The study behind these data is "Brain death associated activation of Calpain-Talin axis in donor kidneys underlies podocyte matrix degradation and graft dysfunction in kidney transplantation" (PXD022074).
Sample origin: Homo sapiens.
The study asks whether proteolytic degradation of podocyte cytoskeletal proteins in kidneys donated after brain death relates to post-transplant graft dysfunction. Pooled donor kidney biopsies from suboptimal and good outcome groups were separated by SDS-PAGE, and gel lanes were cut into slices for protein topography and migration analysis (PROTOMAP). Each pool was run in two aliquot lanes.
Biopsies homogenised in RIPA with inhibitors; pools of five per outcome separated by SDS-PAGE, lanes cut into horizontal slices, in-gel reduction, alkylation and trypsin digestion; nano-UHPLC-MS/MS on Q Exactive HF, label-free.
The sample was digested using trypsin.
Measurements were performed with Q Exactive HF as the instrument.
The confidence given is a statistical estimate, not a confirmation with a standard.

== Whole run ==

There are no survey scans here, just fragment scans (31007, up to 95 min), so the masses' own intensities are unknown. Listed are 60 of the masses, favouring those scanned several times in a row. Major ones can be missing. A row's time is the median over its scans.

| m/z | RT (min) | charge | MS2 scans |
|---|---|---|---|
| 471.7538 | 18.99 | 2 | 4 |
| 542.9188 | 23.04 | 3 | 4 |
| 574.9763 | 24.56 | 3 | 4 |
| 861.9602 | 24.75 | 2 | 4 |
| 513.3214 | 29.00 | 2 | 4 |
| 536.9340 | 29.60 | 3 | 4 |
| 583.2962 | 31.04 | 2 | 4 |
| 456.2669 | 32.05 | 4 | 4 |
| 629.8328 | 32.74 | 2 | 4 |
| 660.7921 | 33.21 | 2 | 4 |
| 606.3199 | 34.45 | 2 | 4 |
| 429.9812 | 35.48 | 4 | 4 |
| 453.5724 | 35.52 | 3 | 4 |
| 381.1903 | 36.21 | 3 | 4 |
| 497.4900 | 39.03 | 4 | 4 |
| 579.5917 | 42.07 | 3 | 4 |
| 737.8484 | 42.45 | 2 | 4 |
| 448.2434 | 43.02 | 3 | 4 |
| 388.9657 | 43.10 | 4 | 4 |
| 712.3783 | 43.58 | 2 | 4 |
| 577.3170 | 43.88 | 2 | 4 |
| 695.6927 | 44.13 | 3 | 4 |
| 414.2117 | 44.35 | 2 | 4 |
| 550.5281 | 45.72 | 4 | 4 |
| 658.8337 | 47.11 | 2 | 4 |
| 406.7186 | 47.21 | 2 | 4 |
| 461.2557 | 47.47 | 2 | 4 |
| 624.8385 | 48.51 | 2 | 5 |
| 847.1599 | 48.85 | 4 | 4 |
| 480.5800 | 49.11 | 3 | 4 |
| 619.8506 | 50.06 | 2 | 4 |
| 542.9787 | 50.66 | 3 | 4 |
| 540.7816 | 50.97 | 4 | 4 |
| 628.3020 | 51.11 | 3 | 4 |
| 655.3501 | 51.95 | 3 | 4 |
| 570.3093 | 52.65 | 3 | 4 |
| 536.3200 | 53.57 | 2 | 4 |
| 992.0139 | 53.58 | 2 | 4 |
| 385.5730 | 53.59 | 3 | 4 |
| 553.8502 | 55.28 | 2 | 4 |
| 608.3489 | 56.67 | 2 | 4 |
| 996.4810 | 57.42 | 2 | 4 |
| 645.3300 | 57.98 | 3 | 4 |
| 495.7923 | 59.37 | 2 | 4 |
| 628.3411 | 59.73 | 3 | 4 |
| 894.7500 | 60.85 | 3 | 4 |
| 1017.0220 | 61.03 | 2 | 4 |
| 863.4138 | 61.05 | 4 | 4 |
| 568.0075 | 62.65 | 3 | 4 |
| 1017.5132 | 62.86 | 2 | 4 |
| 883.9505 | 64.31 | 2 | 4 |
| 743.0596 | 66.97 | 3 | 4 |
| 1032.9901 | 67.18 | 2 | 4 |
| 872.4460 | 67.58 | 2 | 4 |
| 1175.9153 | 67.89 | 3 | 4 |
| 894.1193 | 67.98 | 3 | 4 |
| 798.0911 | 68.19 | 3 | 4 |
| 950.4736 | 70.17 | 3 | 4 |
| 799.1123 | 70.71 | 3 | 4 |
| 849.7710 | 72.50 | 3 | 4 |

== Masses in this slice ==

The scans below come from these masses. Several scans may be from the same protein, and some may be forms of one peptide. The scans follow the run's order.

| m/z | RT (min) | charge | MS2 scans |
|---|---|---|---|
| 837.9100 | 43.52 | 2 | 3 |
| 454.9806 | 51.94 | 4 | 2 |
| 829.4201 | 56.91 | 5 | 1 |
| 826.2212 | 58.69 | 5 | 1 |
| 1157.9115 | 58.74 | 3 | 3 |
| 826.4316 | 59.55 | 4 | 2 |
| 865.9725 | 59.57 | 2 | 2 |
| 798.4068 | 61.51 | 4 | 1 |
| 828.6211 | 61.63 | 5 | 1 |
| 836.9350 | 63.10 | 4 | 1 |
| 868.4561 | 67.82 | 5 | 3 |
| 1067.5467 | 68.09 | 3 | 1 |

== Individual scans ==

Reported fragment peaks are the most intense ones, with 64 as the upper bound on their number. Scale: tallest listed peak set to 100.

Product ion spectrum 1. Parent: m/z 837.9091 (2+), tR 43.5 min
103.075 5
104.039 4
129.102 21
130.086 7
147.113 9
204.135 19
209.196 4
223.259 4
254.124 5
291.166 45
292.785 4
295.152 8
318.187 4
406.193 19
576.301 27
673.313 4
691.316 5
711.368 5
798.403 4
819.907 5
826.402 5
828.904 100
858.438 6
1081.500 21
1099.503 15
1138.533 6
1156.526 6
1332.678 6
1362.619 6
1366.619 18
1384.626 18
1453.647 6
What each peak is:
y1 +K 147.113
y2 +G 204.135
y3 +S 291.166
y4 +D 406.193
y6 +GL 576.301
y7 +D 691.316
y13 1362.619
b6 711.368
b7 +S 798.403
b9 +WD 1099.503
b10 +G 1156.526
b12 +LD 1384.626
y1-H2O 129.102
y1-NH3 130.086
y7-H2O 673.313
b2-H2O 295.152
b9-H2O 1081.500
b10-H2O 1138.533
b12-H2O 1366.619
b13-H2O 1453.647
precursor-H2O(2+) 828.904
Peptide matches:
  [+42.0106]-NRPTSISWDGLDSGK | 0.65

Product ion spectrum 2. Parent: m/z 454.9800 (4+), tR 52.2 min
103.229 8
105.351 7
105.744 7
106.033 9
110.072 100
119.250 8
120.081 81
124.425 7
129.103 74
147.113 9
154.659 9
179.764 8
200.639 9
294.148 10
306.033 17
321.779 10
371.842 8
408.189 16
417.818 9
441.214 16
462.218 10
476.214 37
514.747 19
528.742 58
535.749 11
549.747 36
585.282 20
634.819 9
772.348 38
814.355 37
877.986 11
What each peak is:
y1 +K 147.113
y2 +M[+15.9949] 294.148
y3 +N 408.189
b5 814.355
b6(2+) +H 476.214
b7(2+) +F 549.747
y1-H2O 129.103
immonium H 110.072
immonium F 120.081
Peptide matches:
  [+42.0106]-YREWHHFLVVNM[+15.9949]K | 0.85

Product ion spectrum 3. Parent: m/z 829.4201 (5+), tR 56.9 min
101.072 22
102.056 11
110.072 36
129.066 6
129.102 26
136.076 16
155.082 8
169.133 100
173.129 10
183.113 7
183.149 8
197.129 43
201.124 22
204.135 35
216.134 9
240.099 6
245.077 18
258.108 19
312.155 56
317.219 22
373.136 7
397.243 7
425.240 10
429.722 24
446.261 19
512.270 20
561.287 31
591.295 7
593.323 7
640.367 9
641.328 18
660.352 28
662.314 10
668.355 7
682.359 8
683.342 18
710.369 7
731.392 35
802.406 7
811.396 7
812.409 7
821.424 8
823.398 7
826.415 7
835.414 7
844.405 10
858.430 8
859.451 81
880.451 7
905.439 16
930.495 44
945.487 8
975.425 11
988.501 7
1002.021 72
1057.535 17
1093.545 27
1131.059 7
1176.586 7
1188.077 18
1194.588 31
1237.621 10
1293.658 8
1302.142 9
What each peak is:
y2 +GK 204.135
y3 +L 317.219
y4 +E 446.261
y5 +D 561.287
y6 +V 660.352
y7 +A 731.392
y9 +GA 859.451
y10 +A 930.495
y11 +Y 1093.545
y12 +T 1194.588
y13 +V 1293.658
y17(3+) 593.323
y19(2+) +PQ 1002.021
y19(3+) 668.355
y22(2+) +DEQ 1188.077
y23(2+) +V 1237.621
y24(2+) +E 1302.142
b2 +PV 197.129
b3 +D 312.155
b4 +L 425.240
b5 +S 512.270
b6 +K 640.367
b7 +W[+31.9898] 858.430
b7(2+) 429.722
b15(2+) 835.414
y1-H2O 129.102
y12-H2O 1176.586
y16-NH3(2+) 812.409
y17-H2O(2+) 880.451
y20-NH3(2+) 1057.535
b12-H2O(2+) 641.328
b15-H2O(2+) 826.415
a2 169.133
a4 397.243
int AG 129.066
int GP 155.082
int LS-CO 173.129
int LS-H2O 183.113
int LS 201.124
int SK 216.134
int QE-H2O 240.099
int DE 245.077
int QE 258.108
int DEQ 373.136
int PQHPLH 710.369
immonium Q 101.072
immonium E 102.056
immonium H 110.072
immonium Y 136.076
Peptide matches:
  PVDLSKW[+31.9898]SGPLSLQEVDEQPQHPLHVTYAGAAVDELGK | 0.90

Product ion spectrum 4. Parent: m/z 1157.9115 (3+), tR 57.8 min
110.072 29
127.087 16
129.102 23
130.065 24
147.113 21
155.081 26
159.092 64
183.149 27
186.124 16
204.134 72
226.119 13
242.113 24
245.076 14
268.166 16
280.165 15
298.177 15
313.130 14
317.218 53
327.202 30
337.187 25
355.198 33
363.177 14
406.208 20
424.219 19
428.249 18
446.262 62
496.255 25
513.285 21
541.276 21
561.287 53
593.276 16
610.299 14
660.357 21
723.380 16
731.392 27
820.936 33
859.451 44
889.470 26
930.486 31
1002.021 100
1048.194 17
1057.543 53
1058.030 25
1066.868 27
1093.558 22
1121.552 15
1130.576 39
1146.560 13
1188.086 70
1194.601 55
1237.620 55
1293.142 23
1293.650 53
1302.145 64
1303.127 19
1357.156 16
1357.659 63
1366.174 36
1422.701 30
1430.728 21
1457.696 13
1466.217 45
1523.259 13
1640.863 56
Relative to scan 3, the neutral mass is about 671.35 Da lighter. Shared peaks include that scan's y9, y10, y11, y12, y19(2+), y22(2+), y23(2+) and y24(2+).
What each peak is:
y1 +K 147.113
y2 +G 204.134
y3 +L 317.218
y4 +E 446.262
y5 +D 561.287
y6 +V 660.357
y7 +A 731.392
y9 +GA 859.451
y10 +A 930.486
y11 +Y 1093.558
y12 +T 1194.601
y14 +HV 1430.728
y16 +PL 1640.863
y16(2+) 820.936
y17(2+) +H 889.470
y19(2+) +PQ 1002.021
y21(2+) +EQ 1130.576
y22(2+) +D 1188.086
y23(2+) +V 1237.620
y24(2+) +E 1302.145
y25(2+) +Q 1366.174
y26(2+) +L 1422.701
y27(2+) +S 1466.217
y30(3+) +GPL 1066.868
b5 541.276
y1-H2O 129.102
y2-H2O 186.124
y4-H2O 428.249
y20-NH3(2+) 1057.543
y24-H2O(2+) 1293.142
y25-H2O(2+) 1357.156
y25-NH3(2+) 1357.659
b3-H2O 313.130
b6-H2O 610.299
b7-H2O 723.380
a5 513.285
int GP-CO 127.087
int GP 155.081
int QP 226.119
int SGP 242.113
int DE 245.076
int GPL 268.166
int PLS-H2O 280.165
int PLS 298.177
int SGPL 355.198
int PQH 363.177
immonium H 110.072
immonium W 159.092
y24-H2O(2+) 13C 1293.650
Peptide matches:
  WSGPLSLQEVDEQPQHPLHVTYAGAAVDELGK | 0.99

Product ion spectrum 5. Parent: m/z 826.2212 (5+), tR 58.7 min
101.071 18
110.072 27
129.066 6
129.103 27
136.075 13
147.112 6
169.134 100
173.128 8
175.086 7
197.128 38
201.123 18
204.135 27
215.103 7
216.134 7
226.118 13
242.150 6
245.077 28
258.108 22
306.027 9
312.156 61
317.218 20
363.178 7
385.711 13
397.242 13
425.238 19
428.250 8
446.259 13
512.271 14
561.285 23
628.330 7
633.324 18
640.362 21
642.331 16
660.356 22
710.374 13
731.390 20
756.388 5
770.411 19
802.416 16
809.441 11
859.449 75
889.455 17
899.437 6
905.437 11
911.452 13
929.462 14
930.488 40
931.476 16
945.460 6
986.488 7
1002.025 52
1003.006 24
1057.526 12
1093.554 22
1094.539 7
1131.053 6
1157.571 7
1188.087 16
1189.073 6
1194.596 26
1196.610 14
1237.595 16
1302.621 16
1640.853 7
Against scan 3, the neutral mass is about 15.99 Da lighter. Recurring here: scan 3's y7, y9, y10, y11, y12, y19(2+), y22(2+) and y23(2+).
What each peak is:
y1 +K 147.112
y2 +G 204.135
y3 +L 317.218
y4 +E 446.259
y5 +D 561.285
y6 +V 660.356
y7 +A 731.390
y8 +A 802.416
y9 +G 859.449
y10 +A 930.488
y11 +Y 1093.554
y12 +T 1194.596
y16 1640.853
y17(2+) +H 889.455
y19(2+) +PQ 1002.025
y22(2+) +DEQ 1188.087
y23(2+) +V 1237.595
b2 +PV 197.128
b3 +D 312.156
b4 +L 425.238
b5 +S 512.271
b6 +K 640.362
b8 +W[+15.9949]S 929.462
b9 +G 986.488
b11 +PL 1196.610
b12(2+) +S 642.331
b25(3+) 945.460
y1-H2O 129.103
y4-H2O 428.250
y20-NH3(2+) 1057.526
b8-H2O 911.452
b12-H2O(2+) 633.324
a2 169.134
a4 397.242
int AG 129.066
int LS-CO 173.128
int LS 201.123
int VD 215.103
int SK 216.134
int QP 226.118
int LQ 242.150
int DE 245.077
int QE 258.108
int PQH 363.178
int PQHPLH 710.374
immonium Q 101.071
immonium H 110.072
immonium Y 136.075
Peptide matches:
  PVDLSKW[+15.9949]SGPLSLQEVDEQPQHPLHVTYAGAAVDELGK | 0.75

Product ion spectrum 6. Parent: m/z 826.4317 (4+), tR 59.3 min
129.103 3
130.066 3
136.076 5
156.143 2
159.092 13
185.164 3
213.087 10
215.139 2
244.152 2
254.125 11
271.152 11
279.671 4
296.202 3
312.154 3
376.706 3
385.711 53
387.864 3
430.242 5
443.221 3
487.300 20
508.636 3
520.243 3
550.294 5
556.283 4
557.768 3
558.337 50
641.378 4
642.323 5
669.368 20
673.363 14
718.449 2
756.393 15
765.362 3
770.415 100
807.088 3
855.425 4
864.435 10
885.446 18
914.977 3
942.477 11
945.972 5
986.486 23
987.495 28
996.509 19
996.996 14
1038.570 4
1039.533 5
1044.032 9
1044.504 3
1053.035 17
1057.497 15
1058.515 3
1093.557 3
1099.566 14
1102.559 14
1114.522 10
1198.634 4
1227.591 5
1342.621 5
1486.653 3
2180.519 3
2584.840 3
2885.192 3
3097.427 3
What each peak is:
y4 487.300
y4(2+) 244.152
y5 +A 558.337
y5(2+) 279.671
y6 +D 673.363
y7 +P 770.415
y7(2+) 385.711
y8 +D 885.446
y8(2+) 443.221
y9 +T 986.486
y10 +L 1099.566
y10(2+) 550.294
y11 +V 1198.634
y19(2+) 1038.570
b2 +NR 271.152
b5 +PTS 556.283
b6 +I 669.368
b7 +S 756.393
b8 +W 942.477
b9 +D 1057.497
b10 +G 1114.522
b10(2+) 557.768
b11 +L 1227.591
b12 +D 1342.621
b16(2+) 864.435
b17(2+) +Y 945.972
b18(2+) +T 996.509
b19(2+) +L 1053.035
b20(2+) +V 1102.559
y1-H2O 129.103
y7-H2O(2+) 376.706
b2-NH3 254.125
b9-H2O(2+) 520.243
b16-H2O(2+) 855.425
b18-H2O(2+) 987.495
b19-H2O(2+) 1044.032
b19-NH3(2+) 1044.504
b20-H2O(2+) 1093.557
int DP 213.087
int TL 215.139
immonium Y 136.076
immonium W 159.092
Peptide matches:
  NRPTSISWDGLDSGKLYTLVLTDPDAPSRK | 0.99

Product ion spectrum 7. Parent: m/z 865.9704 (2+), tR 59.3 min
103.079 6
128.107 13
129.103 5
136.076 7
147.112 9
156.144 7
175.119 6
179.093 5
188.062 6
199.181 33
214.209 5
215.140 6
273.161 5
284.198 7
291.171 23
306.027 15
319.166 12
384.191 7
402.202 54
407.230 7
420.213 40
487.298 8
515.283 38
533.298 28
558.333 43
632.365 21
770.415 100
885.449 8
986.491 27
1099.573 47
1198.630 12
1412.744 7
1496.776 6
Compared with scan 6, the neutral mass is about 1571.77 Da lighter. Shared peaks include scan 6's y4, y5, y7, y8, y9, y10 and y11.
What each peak is:
y1 +K 147.112
y4 +PSR 487.298
y5 +A 558.333
y7 +PD 770.415
y8 +D 885.449
y9 +T 986.491
y10 +L 1099.573
y11 +V 1198.630
b2 +[+42.0106]-LY 319.166
b3 +T 420.213
b4 +L 533.298
b5 +V 632.365
y1-H2O 129.103
b3-H2O 402.202
b4-H2O 515.283
a1 128.107
a2 291.171
int TL 215.140
immonium Y 136.076
Peptide matches:
  [+42.0106]-LYTLVLTDPDAPSRK | 0.90

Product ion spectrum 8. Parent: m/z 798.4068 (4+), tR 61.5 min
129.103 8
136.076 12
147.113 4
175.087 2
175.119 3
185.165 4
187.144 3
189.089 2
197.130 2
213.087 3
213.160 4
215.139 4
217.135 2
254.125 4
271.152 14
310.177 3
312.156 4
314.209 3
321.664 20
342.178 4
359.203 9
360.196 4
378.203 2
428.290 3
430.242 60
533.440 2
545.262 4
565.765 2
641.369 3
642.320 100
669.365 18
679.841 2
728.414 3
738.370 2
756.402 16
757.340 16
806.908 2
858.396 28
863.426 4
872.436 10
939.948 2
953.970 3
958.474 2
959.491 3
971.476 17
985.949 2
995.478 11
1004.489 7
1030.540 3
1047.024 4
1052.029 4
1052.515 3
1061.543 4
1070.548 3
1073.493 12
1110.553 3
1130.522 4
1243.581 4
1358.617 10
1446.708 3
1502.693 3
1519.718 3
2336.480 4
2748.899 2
Compared with scan 6, this peptide measures about 112.10 Da lighter. Recurring here: that scan's b2, b6 and b7.
What each peak is:
y1 +R 175.119
y3 +PS 359.203
y4 +A 430.242
y5 +D 545.262
y6 +P 642.320
y6(2+) 321.664
y7 +D 757.340
y8 +T 858.396
y9 +L 971.476
y10 +V 1070.548
b2 +NR 271.152
b6 669.365
b7 +S 756.402
b8 +W[+15.9949] 958.474
b9 +D 1073.493
b10 +G 1130.522
b10(2+) 565.765
b12 +LD 1358.617
b14 +SG 1502.693
b16(2+) +KL 872.436
b17(2+) +Y 953.970
b18(2+) +T 1004.489
b20(2+) +LV 1110.553
y3-NH3 342.178
b2-NH3 254.125
b16-H2O(2+) 863.426
b18-H2O(2+) 995.478
b19-H2O(2+) 1052.029
b19-NH3(2+) 1052.515
a6 641.369
int LV-CO 185.165
int TL-CO 187.144
int TL-H2O 197.130
int DP 213.087
int LV 213.160
int TL 215.139
int TLV 314.209
int LYT 378.203
immonium Y 136.076
Peptide matches:
  NRPTSISW[+15.9949]DGLDSGKLYTLVLTDPDAPSR | 0.90

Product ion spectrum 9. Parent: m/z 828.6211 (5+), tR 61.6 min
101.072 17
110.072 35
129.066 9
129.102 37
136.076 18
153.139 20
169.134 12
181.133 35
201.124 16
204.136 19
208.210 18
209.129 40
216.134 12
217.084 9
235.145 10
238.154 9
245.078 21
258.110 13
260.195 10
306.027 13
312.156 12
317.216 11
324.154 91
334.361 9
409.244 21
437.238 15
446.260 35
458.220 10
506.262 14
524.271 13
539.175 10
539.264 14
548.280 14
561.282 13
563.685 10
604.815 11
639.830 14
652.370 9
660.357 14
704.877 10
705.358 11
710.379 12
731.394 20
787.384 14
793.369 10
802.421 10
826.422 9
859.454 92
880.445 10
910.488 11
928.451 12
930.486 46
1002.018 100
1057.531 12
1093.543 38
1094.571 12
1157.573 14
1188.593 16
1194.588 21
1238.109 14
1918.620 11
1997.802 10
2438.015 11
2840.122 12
What each peak is:
y2 +GK 204.136
y3 +L 317.216
y4 +E 446.260
y5 +D 561.282
y6 +V 660.357
y7 +A 731.394
y8 +A 802.421
y9 +G 859.454
y10 +A 930.486
y11 +Y 1093.543
y12 +T 1194.588
y19(2+) 1002.018
b3 +PVD 312.156
b10(2+) 548.280
b11(2+) +L 604.815
b13(2+) +SL 704.877
y1-H2O 129.102
y17-H2O(2+) 880.445
y20-NH3(2+) 1057.531
b10-H2O(2+) 539.264
b12-NH3(2+) 639.830
a2 169.134
int AG 129.066
int LS 201.124
int DE-CO 217.084
int DE 245.078
int QE 258.110
int SLQE 458.220
immonium Q 101.072
immonium H 110.072
immonium Y 136.076
Peptide matches:
  PVDLS[+27.9949]KWSGPLSLQEVDEQPQHPLHVTYAGAAVDELGK | 0.20
  PVDLSKWS[+27.9949]GPLSLQEVDEQPQHPLHVTYAGAAVDELGK | 0.20

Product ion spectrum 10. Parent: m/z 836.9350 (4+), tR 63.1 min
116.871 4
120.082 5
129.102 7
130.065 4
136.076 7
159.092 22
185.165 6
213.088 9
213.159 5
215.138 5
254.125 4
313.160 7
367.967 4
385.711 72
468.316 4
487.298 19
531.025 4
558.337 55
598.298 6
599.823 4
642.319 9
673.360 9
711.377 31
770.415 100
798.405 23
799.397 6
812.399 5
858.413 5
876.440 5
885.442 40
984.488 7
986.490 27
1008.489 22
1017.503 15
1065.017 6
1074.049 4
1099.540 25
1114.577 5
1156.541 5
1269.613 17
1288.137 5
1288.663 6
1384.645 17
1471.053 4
Against scan 6, this peptide measures about 42.01 Da heavier. Recurring here: scan 6's y4, y5, y6, y7, y7(2+), y8 and y9. Moved by the same mass: that scan's b2 to 313.160, b5 to 598.298, b6 to 711.377, b7 to 798.405, b8 to 984.488.
What each peak is:
y4 487.298
y5 +A 558.337
y6 +D 673.360
y7 +P 770.415
y7(2+) 385.711
y8 +D 885.442
y9 +T 986.490
y11(2+) +VL 599.823
b2 +[+42.0106]-NR 313.160
b5 +PTS 598.298
b6 +I 711.377
b7 +S 798.405
b8 +W 984.488
b10 +DG 1156.541
b11 +L 1269.613
b12 +D 1384.645
b18(2+) 1017.503
b19(2+) +L 1074.049
b23(2+) 1288.137
y1-H2O 129.102
b16-H2O(2+) 876.440
b18-H2O(2+) 1008.489
b19-H2O(2+) 1065.017
b20-H2O(2+) 1114.577
int LV-CO 185.165
int DP 213.088
int LV 213.159
int TL 215.138
immonium Y 136.076
immonium W 159.092
Peptide matches:
  [+42.0106]-NRPTSISWDGLDSGKLYTLVLTDPDAPSRK | 0.85

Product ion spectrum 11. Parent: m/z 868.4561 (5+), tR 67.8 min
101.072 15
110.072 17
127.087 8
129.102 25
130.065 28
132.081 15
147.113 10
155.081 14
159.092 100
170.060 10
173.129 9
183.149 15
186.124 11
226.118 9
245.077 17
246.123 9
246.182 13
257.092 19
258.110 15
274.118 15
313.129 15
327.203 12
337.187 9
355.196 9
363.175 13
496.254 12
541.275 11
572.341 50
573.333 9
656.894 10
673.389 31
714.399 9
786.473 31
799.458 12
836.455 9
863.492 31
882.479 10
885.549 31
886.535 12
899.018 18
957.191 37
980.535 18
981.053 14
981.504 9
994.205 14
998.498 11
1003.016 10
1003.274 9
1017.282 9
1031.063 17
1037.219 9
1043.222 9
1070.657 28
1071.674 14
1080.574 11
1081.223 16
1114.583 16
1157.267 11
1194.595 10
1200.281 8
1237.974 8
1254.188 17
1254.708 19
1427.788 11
Relative to scan 4, the neutral mass is about 866.53 Da heavier. Recurring here: that scan's b5 and y1. Moved by the same mass, divided by the ion's charge: scan 4's y2 to 1070.657 (y10 here), y5 to 1427.788 (y13 here), y16(2+) to 1254.188 (y24(2+) here).
What each peak is:
y1 +K 147.113
y2 +V 246.182
y5 +PTQ 572.341
y6 +T 673.389
y7 +L 786.473
y8 +V 885.549
y10 +GK 1070.657
y12(2+) +EL 656.894
y13 +D 1427.788
y13(2+) 714.399
y15(2+) +AV 799.458
y17(2+) +GA 863.492
y18(2+) +A 899.018
y19(2+) +Y 980.535
y20(2+) +T 1031.063
y24(2+) 1254.188
y24(3+) 836.455
y27(3+) +PQH 957.191
y30(3+) +DEQ 1081.223
y32(3+) +EV 1157.267
b2 +WS 274.118
b5 +GPL 541.275
b9 998.498
y1-H2O 129.102
b3-H2O 313.129
b11-H2O 1194.595
a2 246.123
int GP-CO 127.087
int GP 155.081
int GK 186.124
int QP 226.118
int DE 245.077
int QE 258.110
int SGPL 355.196
int PQH 363.175
immonium Q 101.072
immonium H 110.072
immonium W 159.092
Peptide matches:
  WSGPLSLQEVDEQPQHPLHVTYAGAAVDELGKVLTPTQVK | 0.99

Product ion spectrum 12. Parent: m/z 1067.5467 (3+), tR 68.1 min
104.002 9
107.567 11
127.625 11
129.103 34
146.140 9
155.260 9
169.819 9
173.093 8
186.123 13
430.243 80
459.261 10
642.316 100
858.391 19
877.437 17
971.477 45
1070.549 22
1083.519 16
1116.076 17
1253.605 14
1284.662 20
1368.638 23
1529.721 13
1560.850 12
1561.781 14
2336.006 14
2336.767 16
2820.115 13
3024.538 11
What each peak is: nothing assigned
Peptide matches: unassigned

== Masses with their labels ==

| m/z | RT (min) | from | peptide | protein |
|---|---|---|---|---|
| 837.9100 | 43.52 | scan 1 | [+42.0106]-NRPTSISWDGLDSGK (uncertain) | PEBP1, if the peptide is right |
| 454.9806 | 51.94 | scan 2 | [+42.0106]-YREWHHFLVVNM[+15.9949]K | PEBP1 |
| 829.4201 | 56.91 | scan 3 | PVDLSKW[+31.9898]SGPLSLQEVDEQPQHPLHVTYAGAAVDELGK | PEBP1 |
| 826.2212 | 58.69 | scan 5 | PVDLSKW[+15.9949]SGPLSLQEVDEQPQHPLHVTYAGAAVDELGK (uncertain) | PEBP1, if the peptide is right |
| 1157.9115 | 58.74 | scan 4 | WSGPLSLQEVDEQPQHPLHVTYAGAAVDELGK | PEBP1 |
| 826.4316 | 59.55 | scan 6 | NRPTSISWDGLDSGKLYTLVLTDPDAPSRK | PEBP1 |
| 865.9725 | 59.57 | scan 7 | [+42.0106]-LYTLVLTDPDAPSRK | PEBP1 |
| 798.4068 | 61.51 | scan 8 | NRPTSISW[+15.9949]DGLDSGKLYTLVLTDPDAPSR | PEBP1 |
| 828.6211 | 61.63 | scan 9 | PVDLS[+27.9949]KWSGPLSLQEVDEQPQHPLHVTYAGAAVDELGK (only a guess) | PEBP1, if the peptide is right |
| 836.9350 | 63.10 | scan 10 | [+42.0106]-NRPTSISWDGLDSGKLYTLVLTDPDAPSRK | PEBP1 |
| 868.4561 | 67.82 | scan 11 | WSGPLSLQEVDEQPQHPLHVTYAGAAVDELGKVLTPTQVK | PEBP1 |
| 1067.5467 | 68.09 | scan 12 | unknown | - |

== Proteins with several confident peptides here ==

- Scans 2, 3, 4, 6, 7, 8, 10 and 11: 7 peptides of Phosphatidylethanolamine-binding protein 1 (PEBP1, P30086). These scans cover residues 2-77 and 81-93 of its 187 residues. Scans 1, 5 and 9 may belong here too.